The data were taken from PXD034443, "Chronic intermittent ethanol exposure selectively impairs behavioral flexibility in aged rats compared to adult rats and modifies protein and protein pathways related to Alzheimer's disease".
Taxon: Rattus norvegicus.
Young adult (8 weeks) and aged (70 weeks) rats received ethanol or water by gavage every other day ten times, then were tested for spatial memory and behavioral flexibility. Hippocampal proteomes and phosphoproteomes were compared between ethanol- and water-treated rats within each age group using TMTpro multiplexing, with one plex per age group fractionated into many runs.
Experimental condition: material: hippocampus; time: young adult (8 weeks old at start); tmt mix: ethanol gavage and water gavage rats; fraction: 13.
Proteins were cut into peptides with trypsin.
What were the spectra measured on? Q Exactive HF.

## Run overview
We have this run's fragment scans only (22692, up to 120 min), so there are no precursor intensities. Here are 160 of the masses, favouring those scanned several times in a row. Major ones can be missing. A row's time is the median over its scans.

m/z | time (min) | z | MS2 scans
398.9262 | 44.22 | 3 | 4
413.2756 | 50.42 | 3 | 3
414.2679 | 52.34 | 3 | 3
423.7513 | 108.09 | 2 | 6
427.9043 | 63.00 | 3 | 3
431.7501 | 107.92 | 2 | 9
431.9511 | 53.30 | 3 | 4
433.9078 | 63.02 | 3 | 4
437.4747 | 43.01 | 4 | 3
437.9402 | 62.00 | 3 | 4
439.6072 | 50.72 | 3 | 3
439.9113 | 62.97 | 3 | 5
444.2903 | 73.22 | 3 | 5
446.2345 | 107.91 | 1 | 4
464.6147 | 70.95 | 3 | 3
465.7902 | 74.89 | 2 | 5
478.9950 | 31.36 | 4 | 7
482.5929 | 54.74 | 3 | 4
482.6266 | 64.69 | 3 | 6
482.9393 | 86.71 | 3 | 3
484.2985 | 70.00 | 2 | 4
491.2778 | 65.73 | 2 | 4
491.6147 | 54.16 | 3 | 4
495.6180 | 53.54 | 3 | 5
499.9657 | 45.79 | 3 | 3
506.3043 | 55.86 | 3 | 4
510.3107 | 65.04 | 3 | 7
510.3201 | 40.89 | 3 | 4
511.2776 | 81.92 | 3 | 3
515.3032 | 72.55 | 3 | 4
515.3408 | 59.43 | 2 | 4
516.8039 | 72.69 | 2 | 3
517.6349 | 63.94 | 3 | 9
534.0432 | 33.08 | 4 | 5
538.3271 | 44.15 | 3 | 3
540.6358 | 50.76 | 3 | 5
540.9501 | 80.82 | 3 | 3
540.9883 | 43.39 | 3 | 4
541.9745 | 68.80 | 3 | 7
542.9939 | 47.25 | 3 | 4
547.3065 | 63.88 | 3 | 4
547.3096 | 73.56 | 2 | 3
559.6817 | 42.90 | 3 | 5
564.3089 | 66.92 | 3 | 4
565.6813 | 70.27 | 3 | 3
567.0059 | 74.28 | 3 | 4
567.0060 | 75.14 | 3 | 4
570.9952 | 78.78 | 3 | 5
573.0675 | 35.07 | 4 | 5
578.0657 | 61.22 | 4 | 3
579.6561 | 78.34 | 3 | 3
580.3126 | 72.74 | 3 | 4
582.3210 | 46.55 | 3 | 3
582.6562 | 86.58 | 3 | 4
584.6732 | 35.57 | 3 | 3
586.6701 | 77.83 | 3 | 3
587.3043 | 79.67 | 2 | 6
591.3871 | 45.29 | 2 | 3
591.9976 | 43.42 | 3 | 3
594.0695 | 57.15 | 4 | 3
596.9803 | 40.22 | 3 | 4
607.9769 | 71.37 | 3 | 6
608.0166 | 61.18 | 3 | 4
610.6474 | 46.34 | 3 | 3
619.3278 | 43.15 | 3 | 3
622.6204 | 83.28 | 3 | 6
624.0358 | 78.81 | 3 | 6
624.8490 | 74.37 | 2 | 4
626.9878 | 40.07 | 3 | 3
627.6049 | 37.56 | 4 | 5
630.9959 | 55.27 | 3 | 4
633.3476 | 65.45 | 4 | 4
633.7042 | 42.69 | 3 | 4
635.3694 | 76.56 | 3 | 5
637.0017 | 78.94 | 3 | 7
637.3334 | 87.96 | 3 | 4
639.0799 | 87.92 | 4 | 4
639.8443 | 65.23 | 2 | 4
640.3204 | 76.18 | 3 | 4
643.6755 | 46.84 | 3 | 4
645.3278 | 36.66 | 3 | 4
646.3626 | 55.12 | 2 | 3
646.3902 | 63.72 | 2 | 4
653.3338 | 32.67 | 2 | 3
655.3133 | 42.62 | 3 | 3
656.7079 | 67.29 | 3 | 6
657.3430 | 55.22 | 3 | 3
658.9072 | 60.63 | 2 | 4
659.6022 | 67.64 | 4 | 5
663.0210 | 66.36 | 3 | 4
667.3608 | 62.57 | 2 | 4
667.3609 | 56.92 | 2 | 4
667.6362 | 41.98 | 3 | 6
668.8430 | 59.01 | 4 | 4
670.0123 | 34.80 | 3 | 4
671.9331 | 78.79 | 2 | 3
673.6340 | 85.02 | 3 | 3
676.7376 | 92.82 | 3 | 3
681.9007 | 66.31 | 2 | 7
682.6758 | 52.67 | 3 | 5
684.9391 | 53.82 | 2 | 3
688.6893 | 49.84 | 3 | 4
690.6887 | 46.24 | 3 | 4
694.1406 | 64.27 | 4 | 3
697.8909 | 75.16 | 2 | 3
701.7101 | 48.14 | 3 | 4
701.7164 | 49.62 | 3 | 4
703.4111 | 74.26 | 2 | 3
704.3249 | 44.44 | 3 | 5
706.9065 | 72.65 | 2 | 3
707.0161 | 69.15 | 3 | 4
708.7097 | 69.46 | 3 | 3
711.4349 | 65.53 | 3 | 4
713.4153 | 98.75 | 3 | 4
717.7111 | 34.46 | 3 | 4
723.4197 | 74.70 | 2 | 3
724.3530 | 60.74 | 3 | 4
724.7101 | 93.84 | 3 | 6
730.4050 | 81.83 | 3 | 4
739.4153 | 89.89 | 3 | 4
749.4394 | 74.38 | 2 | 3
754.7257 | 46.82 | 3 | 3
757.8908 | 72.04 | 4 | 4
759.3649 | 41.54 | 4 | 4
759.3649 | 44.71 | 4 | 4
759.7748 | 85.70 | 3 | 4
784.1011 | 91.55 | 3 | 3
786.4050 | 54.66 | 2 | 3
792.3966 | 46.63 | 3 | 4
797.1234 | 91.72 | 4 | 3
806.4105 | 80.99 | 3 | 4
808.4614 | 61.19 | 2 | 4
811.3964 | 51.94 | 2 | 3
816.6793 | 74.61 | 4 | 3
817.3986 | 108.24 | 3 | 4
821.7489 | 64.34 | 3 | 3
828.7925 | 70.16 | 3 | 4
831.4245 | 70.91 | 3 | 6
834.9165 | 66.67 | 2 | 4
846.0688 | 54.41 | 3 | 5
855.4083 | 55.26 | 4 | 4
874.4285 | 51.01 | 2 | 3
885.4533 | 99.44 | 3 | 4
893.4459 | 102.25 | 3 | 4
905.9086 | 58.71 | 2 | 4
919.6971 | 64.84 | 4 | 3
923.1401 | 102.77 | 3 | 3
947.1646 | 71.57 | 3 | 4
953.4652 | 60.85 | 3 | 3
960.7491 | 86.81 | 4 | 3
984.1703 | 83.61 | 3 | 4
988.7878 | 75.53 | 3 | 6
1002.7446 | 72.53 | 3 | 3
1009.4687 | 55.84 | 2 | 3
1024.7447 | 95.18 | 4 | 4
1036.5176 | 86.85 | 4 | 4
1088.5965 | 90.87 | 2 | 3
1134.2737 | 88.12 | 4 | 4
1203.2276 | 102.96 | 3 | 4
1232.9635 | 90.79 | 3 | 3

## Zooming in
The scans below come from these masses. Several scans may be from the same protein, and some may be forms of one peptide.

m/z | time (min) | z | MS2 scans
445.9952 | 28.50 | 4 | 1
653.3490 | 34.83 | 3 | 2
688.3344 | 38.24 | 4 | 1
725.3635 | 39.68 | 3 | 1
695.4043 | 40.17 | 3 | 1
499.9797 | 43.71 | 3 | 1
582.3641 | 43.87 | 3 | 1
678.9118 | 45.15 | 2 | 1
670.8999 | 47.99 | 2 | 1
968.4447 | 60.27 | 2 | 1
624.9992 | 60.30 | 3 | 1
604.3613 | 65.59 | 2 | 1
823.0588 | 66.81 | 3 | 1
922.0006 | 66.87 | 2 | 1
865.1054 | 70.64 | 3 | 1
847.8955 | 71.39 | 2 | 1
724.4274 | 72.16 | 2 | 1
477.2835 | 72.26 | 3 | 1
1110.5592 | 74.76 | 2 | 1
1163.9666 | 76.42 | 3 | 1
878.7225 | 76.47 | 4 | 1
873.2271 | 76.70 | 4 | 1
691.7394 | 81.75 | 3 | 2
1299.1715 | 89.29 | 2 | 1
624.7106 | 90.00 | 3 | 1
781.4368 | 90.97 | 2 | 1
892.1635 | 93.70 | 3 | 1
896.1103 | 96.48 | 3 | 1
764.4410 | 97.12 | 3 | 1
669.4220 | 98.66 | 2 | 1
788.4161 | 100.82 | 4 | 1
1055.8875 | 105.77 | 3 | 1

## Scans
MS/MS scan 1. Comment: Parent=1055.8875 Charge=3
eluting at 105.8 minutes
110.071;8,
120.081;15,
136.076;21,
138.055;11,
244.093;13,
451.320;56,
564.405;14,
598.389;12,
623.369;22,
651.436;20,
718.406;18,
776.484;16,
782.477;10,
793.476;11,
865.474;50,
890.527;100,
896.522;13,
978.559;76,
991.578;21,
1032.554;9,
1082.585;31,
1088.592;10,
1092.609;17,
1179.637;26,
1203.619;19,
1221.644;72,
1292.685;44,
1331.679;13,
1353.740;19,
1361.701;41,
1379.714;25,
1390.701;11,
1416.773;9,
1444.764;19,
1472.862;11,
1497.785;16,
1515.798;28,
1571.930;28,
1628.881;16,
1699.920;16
Labelled peaks:
mz,ion
451.320,y1 +K[+304.2071]
623.369,y3 +GD
793.476,y5 +GL
890.527,y6 +P
991.578,y7 +T
1179.637,y9 +GM
718.406,b4
865.474,b5 +F
978.559,b6 +I
1092.609,b7 +N
1221.644,b8 +E
1292.685,b9 +A
1379.714,b10 +S
1361.701,b10-H2O
244.093,int. EN
120.081,F immonium
136.076,Y immonium
Sequence: [+304.2071]-GIENFINEASYMSILGMTPGLGDK[+304.2071] (prob. 99%)

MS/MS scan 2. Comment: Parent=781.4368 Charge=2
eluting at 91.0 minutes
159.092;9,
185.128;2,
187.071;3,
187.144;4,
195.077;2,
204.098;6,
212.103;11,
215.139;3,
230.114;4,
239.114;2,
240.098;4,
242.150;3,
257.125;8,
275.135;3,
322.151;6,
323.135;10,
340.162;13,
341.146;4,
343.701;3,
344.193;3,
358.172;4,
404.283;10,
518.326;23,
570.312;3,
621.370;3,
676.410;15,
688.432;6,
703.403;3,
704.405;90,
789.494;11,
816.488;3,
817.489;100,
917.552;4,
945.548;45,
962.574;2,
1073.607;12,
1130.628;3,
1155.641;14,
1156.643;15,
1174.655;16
Labelled peaks:
mz,ion
204.098,y2 +AN
275.135,y3 +A
404.283,b1 +[+304.2071]-V
518.326,b2 +N
704.405,b3 +W
817.489,b4 +I
945.548,b5 +Q
1073.607,b6 +Q
1174.655,b7 +T
187.071,y2-NH3
257.125,y3-H2O
1156.643,b7-H2O
676.410,a3
789.494,a4
917.552,a5
185.128,int. IA
187.144,int. TI-CO
212.103,int. QT-H2O
215.139,int. TI
230.114,int. QT
242.150,int. IQ
340.162,int. QQT-H2O
358.172,int. QQT
159.092,W immonium
Sequence: [+304.2071]-VNWIQQTIAAN (prob. 99%)

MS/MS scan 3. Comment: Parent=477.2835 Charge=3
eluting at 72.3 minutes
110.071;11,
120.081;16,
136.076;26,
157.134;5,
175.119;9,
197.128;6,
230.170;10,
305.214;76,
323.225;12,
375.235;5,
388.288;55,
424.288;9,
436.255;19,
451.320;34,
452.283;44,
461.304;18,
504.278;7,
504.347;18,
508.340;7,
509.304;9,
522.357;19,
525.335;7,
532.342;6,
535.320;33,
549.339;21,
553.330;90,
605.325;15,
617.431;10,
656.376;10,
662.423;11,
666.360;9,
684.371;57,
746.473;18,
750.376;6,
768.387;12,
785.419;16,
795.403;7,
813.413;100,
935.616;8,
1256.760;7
Labelled peaks: none
Sequence: none found

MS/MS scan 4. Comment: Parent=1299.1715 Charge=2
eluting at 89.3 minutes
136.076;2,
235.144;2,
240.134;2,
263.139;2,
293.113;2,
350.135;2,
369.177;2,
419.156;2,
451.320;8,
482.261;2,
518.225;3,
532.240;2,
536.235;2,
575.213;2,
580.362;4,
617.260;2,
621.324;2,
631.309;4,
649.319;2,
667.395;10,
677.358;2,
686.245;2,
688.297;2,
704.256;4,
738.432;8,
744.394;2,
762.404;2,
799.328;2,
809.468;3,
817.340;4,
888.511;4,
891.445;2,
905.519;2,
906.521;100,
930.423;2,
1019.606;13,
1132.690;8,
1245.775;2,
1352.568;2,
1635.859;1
Labelled peaks:
mz,ion
451.320,y1 +K[+304.2071]
580.362,y2 +E
667.395,y3 +S
738.432,y4 +A
809.468,y5 +A
906.521,y6 +P
1019.606,y7 +I
1132.690,y8 +L
1245.775,y9 +I
1635.859,y12 +DC[+57.0215]D
263.139,b2 +VY
536.235,b5 +EGS
649.319,b6 +I
762.404,b7 +L
891.445,b8 +E
1352.568,b12
888.511,y6-H2O
518.225,b5-H2O
631.309,b6-H2O
744.394,b7-H2O
235.144,a2
621.324,a6
240.134,int. PAA
293.113,int. YE
350.135,int. YEG
136.076,Y immonium
Sequence: VYEGSILEADC[+57.0215]DILIPAASEK[+304.2071] (prob. 99%)

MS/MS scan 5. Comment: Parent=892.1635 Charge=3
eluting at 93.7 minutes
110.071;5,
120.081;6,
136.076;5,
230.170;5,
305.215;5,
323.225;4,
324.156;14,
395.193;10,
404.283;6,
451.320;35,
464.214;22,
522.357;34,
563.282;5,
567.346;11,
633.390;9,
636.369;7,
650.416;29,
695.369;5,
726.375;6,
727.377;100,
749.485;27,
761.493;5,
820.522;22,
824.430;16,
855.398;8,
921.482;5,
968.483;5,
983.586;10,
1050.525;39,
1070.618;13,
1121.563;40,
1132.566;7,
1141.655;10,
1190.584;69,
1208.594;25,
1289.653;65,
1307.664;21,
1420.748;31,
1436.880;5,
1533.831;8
Labelled peaks:
mz,ion
451.320,y1 +K[+304.2071]
522.357,y2 +A
650.416,y3 +Q
749.485,y4 +V
820.522,y5 +A
983.586,y6 +Y
1070.618,y7 +S
1141.655,y8 +A
404.283,b1 +[+304.2071]-V
567.346,b2 +Y
727.377,b3 +C[+57.0215]
824.430,b4 +P
921.482,b5 +P
1050.525,b6 +E
1121.563,b7 +A
1208.594,b8 +S
1307.664,b9 +V
1420.748,b10 +L
1533.831,b11 +L
633.390,y3-NH3
1190.584,b8-H2O
1289.653,b9-H2O
324.156,int. PPE
395.193,int. PPEA
136.076,Y immonium
305.215,tag ion
Sequence: [+304.2071]-VYC[+57.0215]PPEASVLLASYAVQAK[+304.2071] (prob. 99%)

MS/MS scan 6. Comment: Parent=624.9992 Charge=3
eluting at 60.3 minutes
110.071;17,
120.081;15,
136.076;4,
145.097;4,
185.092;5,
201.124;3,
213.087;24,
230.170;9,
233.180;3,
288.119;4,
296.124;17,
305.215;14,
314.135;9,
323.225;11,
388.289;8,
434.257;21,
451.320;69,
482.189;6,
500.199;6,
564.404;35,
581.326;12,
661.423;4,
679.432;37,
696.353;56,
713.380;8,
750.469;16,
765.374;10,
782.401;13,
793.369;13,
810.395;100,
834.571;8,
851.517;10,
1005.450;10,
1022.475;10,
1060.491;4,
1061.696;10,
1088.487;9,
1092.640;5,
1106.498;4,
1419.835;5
Labelled peaks:
mz,ion
451.320,y1 +K[+304.2071]
564.404,y2 +L
679.432,y3 +D
750.469,y4 +A
851.517,y5 +T
434.257,b1 +[+304.2071]-E
581.326,b2 +F
696.353,b3 +D
810.395,b4 +N
1022.475,b6 +PD
661.423,y3-H2O
793.369,b4-NH3
1005.450,b6-NH3
1106.498,b7-NH3
782.401,a4
185.092,int. PD-CO
213.087,int. PD
288.119,int. DTA
296.124,int. PDT-H2O
314.135,int. PDT
500.199,int. PDTAD
120.081,F immonium
305.215,tag ion
Sequence: [+304.2071]-EFDNPDTADLK[+304.2071] (prob. 99%)

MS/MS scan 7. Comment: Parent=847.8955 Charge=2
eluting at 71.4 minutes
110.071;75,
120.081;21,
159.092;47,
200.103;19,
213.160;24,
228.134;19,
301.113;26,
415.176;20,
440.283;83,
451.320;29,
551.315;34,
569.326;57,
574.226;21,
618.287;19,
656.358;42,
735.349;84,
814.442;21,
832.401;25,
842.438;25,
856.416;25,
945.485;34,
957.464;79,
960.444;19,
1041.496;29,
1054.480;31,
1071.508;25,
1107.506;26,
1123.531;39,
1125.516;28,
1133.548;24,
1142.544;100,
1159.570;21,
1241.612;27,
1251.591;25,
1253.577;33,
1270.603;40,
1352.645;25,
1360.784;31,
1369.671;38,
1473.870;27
Labelled peaks:
mz,ion
415.176,y3 +HQM
960.444,y8
735.349,b4
832.401,b5 +P
945.485,b6 +I
1133.548,b8 +MG
110.071,H immonium
120.081,F immonium
Sequence: [+304.2071]-ADEDPIMGFHQM (prob. 70%)

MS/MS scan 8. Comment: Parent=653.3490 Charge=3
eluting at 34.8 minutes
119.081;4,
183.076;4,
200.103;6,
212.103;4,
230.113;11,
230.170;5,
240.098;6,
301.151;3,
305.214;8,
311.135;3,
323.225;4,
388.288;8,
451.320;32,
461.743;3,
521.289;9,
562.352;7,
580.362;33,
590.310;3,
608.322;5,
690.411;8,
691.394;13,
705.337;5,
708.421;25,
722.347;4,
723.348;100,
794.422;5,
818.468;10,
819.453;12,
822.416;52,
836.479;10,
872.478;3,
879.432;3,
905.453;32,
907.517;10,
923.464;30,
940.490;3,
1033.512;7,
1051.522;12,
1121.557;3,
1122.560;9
Labelled peaks:
mz,ion
451.320,y1 +K[+304.2071]
580.362,y2 +E
708.421,y3 +Q
836.479,y4 +Q
907.517,y5 +A
521.289,b2 +[+304.2071]-TD
608.322,b3 +S
723.348,b4 +D
822.416,b5 +V
923.464,b6 +T
1051.522,b7 +Q
1122.560,b8 +A
562.352,y2-H2O
690.411,y3-H2O
691.394,y3-NH3
818.468,y4-H2O
819.453,y4-NH3
590.310,b3-H2O
705.337,b4-H2O
905.453,b6-H2O
1033.512,b7-H2O
794.422,a5
200.103,int. QA
212.103,int. TQ-H2O
230.113,int. TQ
301.151,int. TQA
305.214,tag ion
Sequence: [+304.2071]-TDSDVTQAQQEK[+304.2071] (prob. 99%)

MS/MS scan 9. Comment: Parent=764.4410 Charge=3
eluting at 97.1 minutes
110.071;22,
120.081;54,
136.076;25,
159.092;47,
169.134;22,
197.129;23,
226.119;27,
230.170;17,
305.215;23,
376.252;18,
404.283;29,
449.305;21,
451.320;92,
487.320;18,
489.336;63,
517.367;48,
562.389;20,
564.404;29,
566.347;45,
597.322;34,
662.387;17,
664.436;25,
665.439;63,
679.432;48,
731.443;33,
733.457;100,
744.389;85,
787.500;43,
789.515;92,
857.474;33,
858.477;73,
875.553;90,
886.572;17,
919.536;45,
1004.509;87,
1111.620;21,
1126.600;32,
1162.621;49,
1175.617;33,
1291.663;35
Labelled peaks:
mz,ion
451.320,y1 +K[+304.2071]
566.347,y2 +D
679.432,y3 +I
875.553,y5 +PV
597.322,b2 +[+304.2071]-YE
744.389,b3 +F
857.474,b4 +L
1004.509,b5 +M[+15.9949]
120.081,F immonium
136.076,Y immonium
305.215,tag ion
858.477,b4 M+1
Sequence: [+304.2071]-YEFLM[+15.9949]LGIQPVIDK[+304.2071] picked at isotope +1 (prob. 99%)

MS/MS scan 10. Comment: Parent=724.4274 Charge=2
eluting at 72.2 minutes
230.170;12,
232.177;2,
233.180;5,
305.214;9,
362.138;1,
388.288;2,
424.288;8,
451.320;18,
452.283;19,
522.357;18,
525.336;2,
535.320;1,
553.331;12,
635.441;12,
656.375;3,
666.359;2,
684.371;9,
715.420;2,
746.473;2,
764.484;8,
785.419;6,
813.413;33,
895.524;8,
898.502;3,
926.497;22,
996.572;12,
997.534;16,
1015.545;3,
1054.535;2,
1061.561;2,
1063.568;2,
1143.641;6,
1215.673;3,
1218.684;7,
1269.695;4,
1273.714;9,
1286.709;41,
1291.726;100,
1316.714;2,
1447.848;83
Labelled peaks:
mz,ion
451.320,y1 +K[+304.2071]
522.357,y2 +A
635.441,y3 +L
764.484,y4 +E
895.524,y5 +M
996.572,y6 +T
452.283,b1 +[+304.2071]-F
553.331,b2 +T
684.371,b3 +M
813.413,b4 +E
926.497,b5 +L
997.534,b6 +A
746.473,y4-H2O
535.320,b2-H2O
666.359,b3-H2O
424.288,a1
525.336,a2
656.375,a3
785.419,a4
898.502,a5
715.420,precursor-H2O++
1447.848,precursor
362.138,int. TME
305.214,tag ion
Sequence: [+304.2071]-FTMELAK[+304.2071] (prob. 99%)

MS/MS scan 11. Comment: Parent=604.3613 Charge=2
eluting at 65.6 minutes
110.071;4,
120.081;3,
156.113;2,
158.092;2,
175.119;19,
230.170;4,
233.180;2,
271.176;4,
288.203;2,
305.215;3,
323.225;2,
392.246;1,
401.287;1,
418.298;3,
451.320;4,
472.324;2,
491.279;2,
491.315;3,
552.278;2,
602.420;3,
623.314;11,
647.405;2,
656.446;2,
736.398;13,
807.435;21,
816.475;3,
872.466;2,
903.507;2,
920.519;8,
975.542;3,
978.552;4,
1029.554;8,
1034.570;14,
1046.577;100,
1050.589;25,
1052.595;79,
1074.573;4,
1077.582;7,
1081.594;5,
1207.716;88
Labelled peaks:
mz,ion
175.119,y1 +R
288.203,y2 +L
401.287,y3 +L
472.324,y4 +A
656.446,y6 +AL
816.475,y7 +C[+57.0215]
392.246,b1 +[+304.2071]-S
552.278,b2 +C[+57.0215]
623.314,b3 +A
736.398,b4 +L
807.435,b5 +A
920.519,b6 +L
158.092,y1-NH3
271.176,y2-NH3
1207.716,precursor
305.215,tag ion
Sequence: [+304.2071]-SC[+57.0215]ALALLR (prob. 99%)

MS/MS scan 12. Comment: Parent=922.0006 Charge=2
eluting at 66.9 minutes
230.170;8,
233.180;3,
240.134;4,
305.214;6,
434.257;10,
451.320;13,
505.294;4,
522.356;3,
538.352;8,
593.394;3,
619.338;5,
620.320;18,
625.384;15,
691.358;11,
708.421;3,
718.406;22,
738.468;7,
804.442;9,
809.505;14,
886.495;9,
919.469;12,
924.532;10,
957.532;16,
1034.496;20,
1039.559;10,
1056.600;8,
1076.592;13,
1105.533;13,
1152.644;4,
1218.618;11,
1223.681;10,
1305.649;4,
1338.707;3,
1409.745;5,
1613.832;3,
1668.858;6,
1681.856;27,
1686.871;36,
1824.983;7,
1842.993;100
Labelled peaks:
mz,ion
451.320,y1 +K[+304.2071]
538.352,y2 +S
625.384,y3 +S
738.468,y4 +L
809.505,y5 +A
924.532,y6 +D
1039.559,y7 +D
1152.644,y8 +I
1223.681,y9 +A
1338.707,y10 +D
1409.745,y11 +A
434.257,b1 +[+304.2071]-E
505.294,b2 +A
620.320,b3 +D
691.358,b4 +A
804.442,b5 +I
919.469,b6 +D
1034.496,b7 +D
1105.533,b8 +A
1218.618,b9 +L
1305.649,b10 +S
1842.993,precursor
305.214,tag ion
Sequence: [+304.2071]-EADAIDDALSSK[+304.2071] (prob. 99%)

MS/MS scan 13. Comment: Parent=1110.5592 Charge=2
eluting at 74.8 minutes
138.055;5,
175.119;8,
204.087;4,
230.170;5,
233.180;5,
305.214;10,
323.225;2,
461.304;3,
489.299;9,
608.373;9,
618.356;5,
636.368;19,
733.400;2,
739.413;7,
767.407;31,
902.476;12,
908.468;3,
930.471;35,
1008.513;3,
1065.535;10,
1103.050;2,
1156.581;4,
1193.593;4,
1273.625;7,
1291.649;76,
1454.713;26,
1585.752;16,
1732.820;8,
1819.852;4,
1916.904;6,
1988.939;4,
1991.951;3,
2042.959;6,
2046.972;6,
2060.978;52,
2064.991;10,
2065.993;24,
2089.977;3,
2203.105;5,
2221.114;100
Labelled peaks:
mz,ion
175.119,y1 +R
733.400,y6
1008.513,y9 +TSS
1065.535,y10 +G
1193.593,y11 +Q
489.299,b2 +[+304.2071]-PS
636.368,b3 +F
767.407,b4 +M
930.471,b5 +Y
1273.625,y12-NH3
618.356,b3-H2O
461.304,a2
608.373,a3
739.413,a4
902.476,a5
305.214,tag ion
Sequence: [+304.2071]-PSFMYPQGTSSSQMVLR (prob. 99%)

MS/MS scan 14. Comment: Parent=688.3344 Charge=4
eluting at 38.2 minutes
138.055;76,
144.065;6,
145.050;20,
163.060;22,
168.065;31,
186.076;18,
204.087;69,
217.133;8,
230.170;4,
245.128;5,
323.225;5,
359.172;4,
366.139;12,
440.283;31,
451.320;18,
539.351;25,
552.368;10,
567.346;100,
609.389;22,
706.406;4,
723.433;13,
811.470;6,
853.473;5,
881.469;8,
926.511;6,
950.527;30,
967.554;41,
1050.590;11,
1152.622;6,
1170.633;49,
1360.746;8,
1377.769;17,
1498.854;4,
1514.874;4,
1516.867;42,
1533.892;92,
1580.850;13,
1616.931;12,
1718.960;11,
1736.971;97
Labelled peaks:
mz,ion
451.320,y1 +K[+304.2071]
552.368,y2 +T
609.389,y3 +G
723.433,y4 +N
967.554,y6 +PF
567.346,b2 +[+304.2071]-YV
811.470,b4 +PF
706.406,y4-NH3
853.473,y5-NH3
950.527,y6-NH3
440.283,a1
539.351,a2
138.055,oxonium HexNAc fragment
144.065,oxonium HexNAc fragment
168.065,oxonium HexNAc-2H2O
186.076,oxonium HexNAc-H2O
204.087,oxonium HexNAc
366.139,oxonium HexHexNAc
1533.892,Y0
1736.971,Y1
217.133,int. PF-CO
245.128,int. PF
359.172,int. PFN
Sequence: [+304.2071]-YVPFN[+1216.4229]GTK[+304.2071] (prob. 90%)

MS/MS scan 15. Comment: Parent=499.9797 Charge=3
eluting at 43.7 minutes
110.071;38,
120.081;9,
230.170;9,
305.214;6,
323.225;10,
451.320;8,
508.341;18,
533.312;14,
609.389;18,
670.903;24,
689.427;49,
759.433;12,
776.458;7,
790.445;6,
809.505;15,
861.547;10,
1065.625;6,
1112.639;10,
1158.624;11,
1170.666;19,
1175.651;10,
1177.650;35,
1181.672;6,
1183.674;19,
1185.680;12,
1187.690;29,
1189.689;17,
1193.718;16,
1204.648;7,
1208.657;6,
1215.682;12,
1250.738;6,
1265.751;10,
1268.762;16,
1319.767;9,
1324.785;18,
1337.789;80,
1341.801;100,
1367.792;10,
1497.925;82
Labelled peaks:
mz,ion
451.320,y1 +K[+304.2071]
508.341,y2 +G
609.389,y3 +T
809.505,y5 +SL
689.427,b3 +[+304.2071]-RLD
776.458,b4 +S
759.433,b4-NH3
1497.925,precursor
305.214,tag ion
Sequence: [+304.2071]-RLDSLTGK[+304.2071] (prob. 99%)

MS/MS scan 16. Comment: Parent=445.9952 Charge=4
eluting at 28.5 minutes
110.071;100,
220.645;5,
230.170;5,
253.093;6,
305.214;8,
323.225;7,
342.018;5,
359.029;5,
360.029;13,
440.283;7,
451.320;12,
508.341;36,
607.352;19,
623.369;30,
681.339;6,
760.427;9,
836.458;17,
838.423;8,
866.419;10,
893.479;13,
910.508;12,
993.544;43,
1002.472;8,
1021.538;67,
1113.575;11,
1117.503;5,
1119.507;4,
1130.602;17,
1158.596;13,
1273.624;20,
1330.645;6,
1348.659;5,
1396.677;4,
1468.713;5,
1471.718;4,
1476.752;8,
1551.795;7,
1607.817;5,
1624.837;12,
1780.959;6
Labelled peaks:
mz,ion
451.320,y1 +K[+304.2071]
508.341,y2 +G
623.369,y3 +D
760.427,y4 +H
836.458,b4
893.479,b5 +G
1021.538,b6 +Q
1158.596,b7 +H
1273.624,b8 +D
1330.645,b9 +G
607.352,b2-NH3
440.283,a1
993.544,a6
1130.602,a7
1780.959,precursor
253.093,int. HD
110.071,H immonium
305.214,tag ion
Sequence: [+304.2071]-YRPDGQHDGK[+304.2071] (prob. 99%)

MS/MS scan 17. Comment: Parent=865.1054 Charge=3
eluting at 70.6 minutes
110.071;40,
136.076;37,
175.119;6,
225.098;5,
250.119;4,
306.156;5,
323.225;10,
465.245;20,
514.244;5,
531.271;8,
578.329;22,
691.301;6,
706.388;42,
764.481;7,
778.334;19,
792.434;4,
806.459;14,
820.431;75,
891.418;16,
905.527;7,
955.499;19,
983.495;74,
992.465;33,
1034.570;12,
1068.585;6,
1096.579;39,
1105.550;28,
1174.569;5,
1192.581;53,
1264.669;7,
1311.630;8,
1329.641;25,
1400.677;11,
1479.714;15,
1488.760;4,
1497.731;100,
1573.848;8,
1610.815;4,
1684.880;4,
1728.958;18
Labelled peaks:
mz,ion
175.119,y1 +R
531.271,y4 +PVC[+57.0215]
691.301,y5 +C[+57.0215]
778.334,y6 +S
891.418,y7 +L
992.465,y8 +T
1105.550,y9 +L
1192.581,y10 +S
1329.641,y11 +H
1400.677,y12 +A
1497.731,y13 +P
1610.815,y14 +I
465.245,b1 +[+304.2071]-C[+57.0215]
578.329,b2 +L
706.388,b3 +Q
820.431,b4 +N
983.495,b5 +Y
1096.579,b6 +I
1264.669,b8 +PA
1488.760,b10 +HS
514.244,y4-NH3
1174.569,y10-H2O
1311.630,y11-H2O
1479.714,y13-H2O
1684.880,b12-H2O
792.434,a4
955.499,a5
1068.585,a6
225.098,int. HS
306.156,int. PAH
110.071,H immonium
136.076,Y immonium
Sequence: [+304.2071]-C[+57.0215]LQNYIPAHSLTLSC[+57.0215]PVC[+57.0215]R (prob. 99%)

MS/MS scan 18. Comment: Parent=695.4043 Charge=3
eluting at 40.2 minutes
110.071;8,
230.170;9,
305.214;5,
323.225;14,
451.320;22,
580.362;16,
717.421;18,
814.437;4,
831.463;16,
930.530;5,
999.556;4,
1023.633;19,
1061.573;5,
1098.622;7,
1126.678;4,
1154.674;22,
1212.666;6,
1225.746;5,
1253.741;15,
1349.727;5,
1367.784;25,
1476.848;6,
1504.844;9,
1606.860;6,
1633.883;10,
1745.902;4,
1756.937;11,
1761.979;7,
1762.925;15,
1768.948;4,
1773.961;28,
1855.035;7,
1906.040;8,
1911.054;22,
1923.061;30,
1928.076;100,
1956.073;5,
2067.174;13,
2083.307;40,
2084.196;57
Labelled peaks: none
Sequence: unassigned

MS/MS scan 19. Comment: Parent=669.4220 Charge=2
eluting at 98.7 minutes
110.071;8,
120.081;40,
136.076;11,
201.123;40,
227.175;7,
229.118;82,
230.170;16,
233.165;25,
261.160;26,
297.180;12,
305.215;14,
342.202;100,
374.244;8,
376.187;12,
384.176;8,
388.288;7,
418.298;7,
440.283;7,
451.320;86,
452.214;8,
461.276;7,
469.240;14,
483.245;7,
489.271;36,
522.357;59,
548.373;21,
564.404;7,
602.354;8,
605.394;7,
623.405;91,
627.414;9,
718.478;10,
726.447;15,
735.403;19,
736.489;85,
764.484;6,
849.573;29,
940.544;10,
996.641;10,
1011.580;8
Labelled peaks:
mz,ion
451.320,y1 +K[+304.2071]
522.357,y2 +A
623.405,y3 +T
736.489,y4 +L
849.573,y5 +I
996.641,y6 +F
229.118,b2 +DL
342.202,b3 +L
489.271,b4 +F
602.354,b5 +I
605.394,y3-H2O
718.478,y4-H2O
201.123,a2
461.276,a4
227.175,int. LL
233.165,int. LF-CO
261.160,int. LF
374.244,int. LLF
120.081,F immonium
305.215,tag ion
Sequence: DLLFILTAK[+304.2071] (prob. 99%)

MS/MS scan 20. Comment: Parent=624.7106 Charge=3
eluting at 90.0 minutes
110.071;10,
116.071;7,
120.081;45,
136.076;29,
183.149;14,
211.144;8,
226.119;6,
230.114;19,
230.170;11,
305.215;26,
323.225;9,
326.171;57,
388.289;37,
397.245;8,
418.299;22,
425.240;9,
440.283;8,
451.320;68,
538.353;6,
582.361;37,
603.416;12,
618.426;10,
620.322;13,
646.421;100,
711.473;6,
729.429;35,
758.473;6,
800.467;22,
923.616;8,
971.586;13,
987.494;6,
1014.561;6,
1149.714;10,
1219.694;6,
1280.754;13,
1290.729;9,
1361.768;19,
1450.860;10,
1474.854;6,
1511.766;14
Labelled peaks: none
Sequence: none found

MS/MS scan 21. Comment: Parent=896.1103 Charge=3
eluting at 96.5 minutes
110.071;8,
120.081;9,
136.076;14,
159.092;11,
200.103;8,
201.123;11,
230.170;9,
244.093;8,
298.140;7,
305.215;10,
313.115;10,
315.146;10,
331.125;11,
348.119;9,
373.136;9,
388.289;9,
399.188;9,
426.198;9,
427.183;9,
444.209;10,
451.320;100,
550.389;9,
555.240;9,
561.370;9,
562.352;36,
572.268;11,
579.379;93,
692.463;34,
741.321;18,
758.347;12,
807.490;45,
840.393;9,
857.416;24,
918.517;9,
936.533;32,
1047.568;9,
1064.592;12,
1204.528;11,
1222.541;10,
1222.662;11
Labelled peaks:
mz,ion
451.320,y1 +K[+304.2071]
579.379,y2 +Q
692.463,y3 +I
807.490,y4 +D
936.533,y5 +E
1064.592,y6 +Q
1222.662,y8 +SA
244.093,b2 +QD
331.125,b3 +S
444.209,b4 +I
572.268,b5 +Q
758.347,b6 +W
857.416,b7 +V
1222.541,b10 +YDS
561.370,y2-H2O
562.352,y2-NH3
918.517,y5-H2O
1047.568,y6-NH3
313.115,b3-H2O
426.198,b4-H2O
427.183,b4-NH3
555.240,b5-NH3
741.321,b6-NH3
840.393,b7-NH3
1204.528,b10-H2O
200.103,int. AQ
201.123,int. SI
315.146,int. QW
373.136,int. QED
136.076,Y immonium
159.092,W immonium
305.215,tag ion
Sequence: QDSIQWVYDSLESAQEDIQK[+304.2071] (prob. 99%)

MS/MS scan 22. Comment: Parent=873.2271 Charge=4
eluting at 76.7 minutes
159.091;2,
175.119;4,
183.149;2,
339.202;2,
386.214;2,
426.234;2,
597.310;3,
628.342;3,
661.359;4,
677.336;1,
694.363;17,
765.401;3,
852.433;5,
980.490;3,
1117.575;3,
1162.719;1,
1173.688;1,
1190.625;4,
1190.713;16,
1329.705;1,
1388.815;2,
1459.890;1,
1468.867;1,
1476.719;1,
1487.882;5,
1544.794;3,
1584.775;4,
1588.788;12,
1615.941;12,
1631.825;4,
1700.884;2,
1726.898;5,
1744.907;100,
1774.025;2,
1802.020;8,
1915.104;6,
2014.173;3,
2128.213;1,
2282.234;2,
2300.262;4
Labelled peaks:
mz,ion
175.119,y1 +R
386.214,y3 +PN
597.310,y5 +PN
694.363,y6 +P
765.401,y7 +A
852.433,y8 +S
980.490,y9 +Q
1190.625,y11 +PL
1476.719,y14 +NGD
661.359,b4
1190.713,b6 +PK[+304.2071]
1388.815,b8 +PT
1487.882,b9 +V
1615.941,b10 +Q
1802.020,b11 +W
1915.104,b12 +L
2014.173,b13 +V
2128.213,b14 +N
2300.262,b16 +GD
677.336,y6-NH3
1173.688,b6-NH3
2282.234,b16-H2O
1162.719,a6
1459.890,a9
1774.025,a11
339.202,int. PLQ
426.234,int. PTVQ
159.091,W immonium
Sequence: [+304.2071]-ANGNPK[+304.2071]PTVQWLVNGDPLQSAPPNPNR (prob. 99%)

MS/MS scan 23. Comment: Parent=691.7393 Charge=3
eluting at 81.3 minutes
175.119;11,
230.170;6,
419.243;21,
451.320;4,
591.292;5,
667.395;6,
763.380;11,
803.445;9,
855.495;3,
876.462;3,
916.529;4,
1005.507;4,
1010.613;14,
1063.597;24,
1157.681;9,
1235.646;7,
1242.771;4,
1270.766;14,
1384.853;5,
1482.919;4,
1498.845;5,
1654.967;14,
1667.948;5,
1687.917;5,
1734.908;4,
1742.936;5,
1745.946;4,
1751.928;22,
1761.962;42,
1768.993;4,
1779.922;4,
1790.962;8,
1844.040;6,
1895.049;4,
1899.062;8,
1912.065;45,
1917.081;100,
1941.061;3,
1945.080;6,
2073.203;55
Labelled peaks:
mz,ion
175.119,y1 +R
419.243,y3 +LM
591.292,y5 +GD
803.445,y7 +LV
916.529,y8 +I
1063.597,y9 +F
1235.646,y11 +GD
1667.948,y12 +K[+304.2071]
1010.613,b4
1157.681,b5 +F
1270.766,b6 +I
1482.919,b8 +LV
1654.967,b10 +GD
1242.771,a6
2073.203,precursor
Sequence: [+304.2071]-TK[+304.2071]GDFILVGDLMR (prob. 99%)

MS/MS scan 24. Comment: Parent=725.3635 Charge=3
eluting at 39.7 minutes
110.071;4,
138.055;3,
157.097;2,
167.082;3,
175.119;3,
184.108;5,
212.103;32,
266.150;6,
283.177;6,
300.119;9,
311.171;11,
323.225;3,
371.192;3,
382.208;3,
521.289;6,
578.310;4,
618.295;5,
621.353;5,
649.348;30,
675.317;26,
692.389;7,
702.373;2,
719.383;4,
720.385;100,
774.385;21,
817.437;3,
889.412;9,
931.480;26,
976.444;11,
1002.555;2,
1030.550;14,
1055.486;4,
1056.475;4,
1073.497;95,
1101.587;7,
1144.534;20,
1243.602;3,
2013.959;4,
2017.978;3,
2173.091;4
Labelled peaks:
mz,ion
175.119,y1 +R
618.295,y7
675.317,y8 +G
774.385,y9 +V
889.412,y10 +D
976.444,y11 +S
1073.497,y12 +P
1144.534,y13 +A
1243.602,y14 +V
521.289,b2 +[+304.2071]-TD
578.310,b3 +G
649.348,b4 +A
720.385,b5 +A
817.437,b6 +P
931.480,b7 +N
1030.550,b8 +V
1101.587,b9 +A
1055.486,y12-H2O
1056.475,y12-NH3
702.373,b5-H2O
621.353,a4
692.389,a5
1002.555,a8
157.097,int. VG
184.108,int. PN-CO
212.103,int. PN
300.119,int. PSD
311.171,int. PNV
382.208,int. APNV
Sequence: [+304.2071]-TDGAAPNVAPSDVGGGGGTNR (prob. 99%)

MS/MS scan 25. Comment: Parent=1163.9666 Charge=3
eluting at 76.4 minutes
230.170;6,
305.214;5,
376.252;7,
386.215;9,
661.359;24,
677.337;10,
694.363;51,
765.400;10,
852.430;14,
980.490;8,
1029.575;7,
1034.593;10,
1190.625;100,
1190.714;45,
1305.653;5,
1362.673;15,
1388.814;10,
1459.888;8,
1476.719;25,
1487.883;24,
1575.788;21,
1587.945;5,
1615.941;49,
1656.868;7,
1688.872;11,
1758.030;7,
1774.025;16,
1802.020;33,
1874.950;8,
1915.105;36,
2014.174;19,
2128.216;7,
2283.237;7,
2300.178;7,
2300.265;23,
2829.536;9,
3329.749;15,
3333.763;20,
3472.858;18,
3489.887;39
Same neutral mass as scan 22, at another charge and at about the same time. The peaks in common include that scan's b16, y3, y6, y7, y8, y9, y11 and y14.
Labelled peaks:
mz,ion
386.215,y3 +PNR
694.363,y6 +PPN
765.400,y7 +A
852.430,y8 +S
980.490,y9 +Q
1190.625,y11 +PL
1305.653,y12 +D
1362.673,y13 +G
1476.719,y14 +N
1575.788,y15 +V
1688.872,y16 +L
1874.950,y17 +W
2300.178,y21
2829.536,y23 +PK[+304.2071]
376.252,b1 +[+304.2071]-A
661.359,b4 +NGN
1190.714,b6 +PK[+304.2071]
1388.814,b8 +PT
1487.883,b9 +V
1615.941,b10 +Q
1802.020,b11 +W
1915.105,b12 +L
2014.174,b13 +V
2128.216,b14 +N
2300.265,b16 +GD
677.337,y6-NH3
2283.237,b16-NH3
1459.888,a9
1587.945,a10
1774.025,a11
3489.887,precursor
305.214,tag ion
Sequence: [+304.2071]-ANGNPK[+304.2071]PTVQWLVNGDPLQSAPPNPNR (prob. 99%)

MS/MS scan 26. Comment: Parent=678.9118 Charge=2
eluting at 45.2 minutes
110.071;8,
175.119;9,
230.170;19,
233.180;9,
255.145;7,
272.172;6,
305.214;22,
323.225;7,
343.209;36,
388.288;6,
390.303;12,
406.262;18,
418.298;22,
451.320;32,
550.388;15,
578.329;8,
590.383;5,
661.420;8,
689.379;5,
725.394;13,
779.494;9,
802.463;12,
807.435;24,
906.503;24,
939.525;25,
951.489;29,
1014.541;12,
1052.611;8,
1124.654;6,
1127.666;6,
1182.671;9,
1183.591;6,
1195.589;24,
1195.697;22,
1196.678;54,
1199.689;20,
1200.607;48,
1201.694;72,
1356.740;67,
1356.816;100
Labelled peaks:
mz,ion
451.320,y1 +K[+304.2071]
590.383,b3 +[+304.2071]-SVV
906.503,b6 +MAN
1356.816,precursor
305.214,tag ion
Sequence: [+304.2071]-SVVMANK[+304.2071] (prob. 40%)

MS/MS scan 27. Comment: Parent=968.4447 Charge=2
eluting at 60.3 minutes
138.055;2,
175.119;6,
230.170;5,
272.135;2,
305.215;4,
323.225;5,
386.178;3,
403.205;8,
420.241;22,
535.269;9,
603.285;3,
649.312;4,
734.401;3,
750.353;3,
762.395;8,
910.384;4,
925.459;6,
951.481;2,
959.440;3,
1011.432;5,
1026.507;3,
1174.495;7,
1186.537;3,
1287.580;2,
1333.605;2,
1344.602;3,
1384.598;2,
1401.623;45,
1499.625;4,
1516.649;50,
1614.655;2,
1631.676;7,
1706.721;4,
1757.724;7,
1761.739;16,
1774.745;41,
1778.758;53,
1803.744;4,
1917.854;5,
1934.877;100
Labelled peaks:
mz,ion
175.119,y1 +R
403.205,y3 +NN
603.285,y5 +AE
750.353,y6 +F
910.384,y7 +C[+57.0215]
1011.432,y8 +T
1174.495,y9 +Y
1287.580,y10 +I
1344.602,y11 +G
1401.623,y12 +G
1516.649,y13 +D
420.241,b1 +[+304.2071]-N[+0.9840]
535.269,b2 +D
649.312,b4 +GG
762.395,b5 +I
925.459,b6 +Y
1026.507,b7 +T
1186.537,b8 +C[+57.0215]
1333.605,b9 +F
272.135,y2-NH3
386.178,y3-NH3
1384.598,y12-NH3
1499.625,y13-NH3
734.401,a5
959.440,precursor-H2O++
305.215,tag ion
Sequence: [+304.2071]-N[+0.9840]DGGIYTC[+57.0215]FAENNR (prob. 99%)

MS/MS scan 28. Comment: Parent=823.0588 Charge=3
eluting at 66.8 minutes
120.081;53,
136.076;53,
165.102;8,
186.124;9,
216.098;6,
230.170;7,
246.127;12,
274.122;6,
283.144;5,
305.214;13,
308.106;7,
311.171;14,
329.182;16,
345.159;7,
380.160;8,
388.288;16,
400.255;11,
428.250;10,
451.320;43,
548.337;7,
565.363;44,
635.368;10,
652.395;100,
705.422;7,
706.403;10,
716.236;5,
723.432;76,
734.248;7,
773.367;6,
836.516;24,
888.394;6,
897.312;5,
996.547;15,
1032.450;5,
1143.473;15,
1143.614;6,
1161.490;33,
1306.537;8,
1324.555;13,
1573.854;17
Labelled peaks:
mz,ion
451.320,y1 +K[+304.2071]
565.363,y2 +N
652.395,y3 +S
723.432,y4 +A
836.516,y5 +L
996.547,y6 +C[+57.0215]
1143.614,y7 +F
329.182,b3 +ITN
428.250,b4 +V
773.367,b7 +SEE
888.394,b8 +D
1032.450,b10 +SG
1161.490,b11 +E
1324.555,b12 +Y
548.337,y2-NH3
635.368,y3-NH3
705.422,y4-H2O
706.403,y4-NH3
311.171,b3-H2O
1143.473,b11-H2O
1306.537,b12-H2O
400.255,a4
216.098,int. TN
246.127,int. C[+57.0215]L-CO
274.122,int. C[+57.0215]L
308.106,int. FC[+57.0215]
345.159,int. C[+57.0215]LA
120.081,F immonium
136.076,Y immonium
305.214,tag ion
Sequence: ITNVSEEDSGEYFC[+57.0215]LASNK[+304.2071] (prob. 99%)

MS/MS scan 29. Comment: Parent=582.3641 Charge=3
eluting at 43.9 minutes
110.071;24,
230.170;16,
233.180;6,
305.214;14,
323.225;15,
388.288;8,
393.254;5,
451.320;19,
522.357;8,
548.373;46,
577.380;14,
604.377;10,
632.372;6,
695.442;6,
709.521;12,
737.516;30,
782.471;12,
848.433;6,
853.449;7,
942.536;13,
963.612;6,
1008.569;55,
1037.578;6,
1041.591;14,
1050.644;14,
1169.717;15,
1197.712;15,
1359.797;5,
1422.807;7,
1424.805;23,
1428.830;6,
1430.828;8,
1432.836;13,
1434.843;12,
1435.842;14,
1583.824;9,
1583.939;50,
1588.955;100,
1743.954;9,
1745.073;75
Labelled peaks:
mz,ion
451.320,y1 +K[+304.2071]
548.373,y2 +P
695.442,y3 +F
782.471,y4 +S
1008.569,y6 +PE
737.516,b1 +[+304.2071]-K[+304.2071]
963.612,b3 +PE
1050.644,b4 +S
1197.712,b5 +F
709.521,a1
1169.717,a5
1745.073,precursor
305.214,tag ion
Sequence: [+304.2071]-K[+304.2071]PESFPK[+304.2071] (prob. 99%)

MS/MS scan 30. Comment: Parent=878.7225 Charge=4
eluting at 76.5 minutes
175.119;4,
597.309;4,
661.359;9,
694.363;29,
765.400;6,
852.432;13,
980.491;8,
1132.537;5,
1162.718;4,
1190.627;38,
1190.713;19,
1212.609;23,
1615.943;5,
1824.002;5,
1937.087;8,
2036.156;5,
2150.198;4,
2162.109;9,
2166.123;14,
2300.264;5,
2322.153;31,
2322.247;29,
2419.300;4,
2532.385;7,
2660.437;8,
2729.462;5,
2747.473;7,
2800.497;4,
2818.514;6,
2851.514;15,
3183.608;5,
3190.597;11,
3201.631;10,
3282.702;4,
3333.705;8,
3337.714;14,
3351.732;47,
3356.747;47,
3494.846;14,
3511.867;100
Labelled peaks: none
Sequence: unidentified

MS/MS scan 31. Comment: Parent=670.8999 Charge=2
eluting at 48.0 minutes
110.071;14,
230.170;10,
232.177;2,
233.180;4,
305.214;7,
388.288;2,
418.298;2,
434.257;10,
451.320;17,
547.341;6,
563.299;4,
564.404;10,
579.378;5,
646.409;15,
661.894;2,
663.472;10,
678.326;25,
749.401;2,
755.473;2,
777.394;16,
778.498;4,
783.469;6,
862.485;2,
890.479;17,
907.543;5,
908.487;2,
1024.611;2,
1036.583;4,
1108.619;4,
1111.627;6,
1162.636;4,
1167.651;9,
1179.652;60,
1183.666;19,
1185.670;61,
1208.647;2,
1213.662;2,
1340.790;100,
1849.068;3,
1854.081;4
Labelled peaks: none
Sequence: no peptide assigned

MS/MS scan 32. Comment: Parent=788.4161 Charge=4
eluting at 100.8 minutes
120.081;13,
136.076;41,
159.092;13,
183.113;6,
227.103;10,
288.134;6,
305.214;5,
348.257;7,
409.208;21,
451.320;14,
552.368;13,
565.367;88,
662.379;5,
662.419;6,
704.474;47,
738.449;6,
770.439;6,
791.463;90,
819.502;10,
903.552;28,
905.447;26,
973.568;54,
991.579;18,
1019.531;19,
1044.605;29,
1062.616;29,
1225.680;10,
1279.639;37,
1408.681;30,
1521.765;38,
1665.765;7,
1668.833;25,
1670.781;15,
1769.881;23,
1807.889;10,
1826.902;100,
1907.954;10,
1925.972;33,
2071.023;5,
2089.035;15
Labelled peaks:
mz,ion
704.474,y3 +PK[+304.2071]R
819.502,y4 +D
1279.639,y8
1408.681,y9 +E
1521.765,y10 +L
1668.833,y11 +F
1769.881,y12 +T
1826.902,y13 +G
1925.972,y14 +V
565.367,b2 +[+304.2071]-FI
662.419,b3 +P
791.463,b4 +E
991.579,b6 +IS
1062.616,b7 +A
1225.680,b8 +Y
905.447,y13-NH3++
1907.954,y14-H2O
973.568,b6-H2O
1044.605,b7-H2O
227.103,int. PE
120.081,F immonium
136.076,Y immonium
305.214,tag ion
Sequence: [+304.2071]-FIPEISAYVGTFLEGC[+57.0215]QDDPK[+304.2071]R (prob. 99%)

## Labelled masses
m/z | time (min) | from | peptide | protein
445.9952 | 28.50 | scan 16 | [+304.2071]-YRPDGQHDGK[+304.2071] | Cntn1
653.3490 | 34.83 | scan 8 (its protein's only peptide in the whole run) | [+304.2071]-TDSDVTQAQQEK[+304.2071] | Angel2 (rests on one peptide)
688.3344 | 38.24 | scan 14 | [+304.2071]-YVPFN[+1216.4229]GTK[+304.2071] | Nfasc
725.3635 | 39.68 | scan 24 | [+304.2071]-TDGAAPNVAPSDVGGGGGTNR | Cntn1
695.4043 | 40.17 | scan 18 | no label | -
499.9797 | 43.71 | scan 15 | [+304.2071]-RLDSLTGK[+304.2071] | Rcbtb2
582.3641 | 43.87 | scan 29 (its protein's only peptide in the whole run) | [+304.2071]-K[+304.2071]PESFPK[+304.2071] | Neurod6 (rests on one peptide)
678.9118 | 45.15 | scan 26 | [+304.2071]-SVVMANK[+304.2071] (only a guess) | Prex2, if the peptide is right
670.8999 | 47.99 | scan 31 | no label | -
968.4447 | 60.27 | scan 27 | [+304.2071]-N[+0.9840]DGGIYTC[+57.0215]FAENNR | Cntn1
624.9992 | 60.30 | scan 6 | [+304.2071]-EFDNPDTADLK[+304.2071] | Rcbtb2
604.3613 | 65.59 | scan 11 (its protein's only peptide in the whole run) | [+304.2071]-SC[+57.0215]ALALLR | Sh2d5 (rests on one peptide)
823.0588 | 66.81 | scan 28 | ITNVSEEDSGEYFC[+57.0215]LASNK[+304.2071] | Nfasc
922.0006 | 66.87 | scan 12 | [+304.2071]-EADAIDDALSSK[+304.2071] | Daam1
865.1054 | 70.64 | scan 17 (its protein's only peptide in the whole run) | [+304.2071]-C[+57.0215]LQNYIPAHSLTLSC[+57.0215]PVC[+57.0215]R | Trim2 (rests on one peptide)
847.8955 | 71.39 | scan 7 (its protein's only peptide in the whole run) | [+304.2071]-ADEDPIMGFHQM (uncertain) | Nutf2, if the peptide is right (rests on one peptide)
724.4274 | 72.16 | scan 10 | [+304.2071]-FTMELAK[+304.2071] | Glud1
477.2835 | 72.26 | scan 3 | no label | -
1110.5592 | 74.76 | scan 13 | [+304.2071]-PSFMYPQGTSSSQMVLR | Nfasc
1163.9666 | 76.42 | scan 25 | [+304.2071]-ANGNPK[+304.2071]PTVQWLVNGDPLQSAPPNPNR | Nfasc
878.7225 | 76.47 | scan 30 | no label | -
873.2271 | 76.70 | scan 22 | [+304.2071]-ANGNPK[+304.2071]PTVQWLVNGDPLQSAPPNPNR | Nfasc
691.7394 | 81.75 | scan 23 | [+304.2071]-TK[+304.2071]GDFILVGDLMR | Ddb1
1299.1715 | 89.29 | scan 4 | VYEGSILEADC[+57.0215]DILIPAASEK[+304.2071] | Glud1
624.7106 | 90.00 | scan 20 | no label | -
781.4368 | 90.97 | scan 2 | [+304.2071]-VNWIQQTIAAN | Trypsin (P00761) of Sus scrofa, a contaminant
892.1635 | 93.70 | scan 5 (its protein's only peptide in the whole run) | [+304.2071]-VYC[+57.0215]PPEASVLLASYAVQAK[+304.2071] | Nf2 (rests on one peptide)
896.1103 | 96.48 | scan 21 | QDSIQWVYDSLESAQEDIQK[+304.2071] | Prex2
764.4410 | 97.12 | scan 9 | [+304.2071]-YEFLM[+15.9949]LGIQPVIDK[+304.2071] picked at isotope +1 | Daam1
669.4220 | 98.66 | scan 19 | DLLFILTAK[+304.2071] | Ddb1
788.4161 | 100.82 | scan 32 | [+304.2071]-FIPEISAYVGTFLEGC[+57.0215]QDDPK[+304.2071]R | Mybbp1a
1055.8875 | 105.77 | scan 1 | [+304.2071]-GIENFINEASYMSILGMTPGLGDK[+304.2071] | Glud1

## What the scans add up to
- Scans 1, 4 and 10: 3 peptides of Glutamate dehydrogenase 1, mitochondrial (Glud1, P10860). These scans cover residues 205-211, 279-302 and 366-386 of its 558 residues.
- Scans 6 and 15: 2 peptides of RCC1 and BTB domain-containing protein 2 (Rcbtb2, Q6P798). These scans cover residues 91-98 and 387-397 of its 551 residues.
- Scans 9 and 12: 2 peptides of Disheveled-associated activator of morphogenesis 1 (Daam1, A0A8I6GM04). These scans cover residues 306-319 and 668-679 of its 1078 residues.
- Scans 13, 14, 22, 25 and 28: 4 peptides of Neurofascin (Nfasc, P97685). These scans cover residues 244-260, 303-321, 360-386 and 862-869 of its 1240 residues.
- Scans 16, 24 and 27: 3 peptides of Contactin-1 (Cntn1, Q63198). These scans cover residues 477-490, 703-723 and 946-955 of its 1021 residues.
- Scans 19 and 23: 2 peptides of DNA damage-binding protein 1 (Ddb1, Q9ESW0). These scans cover residues 75-83 and 916-928 of its 1140 residues.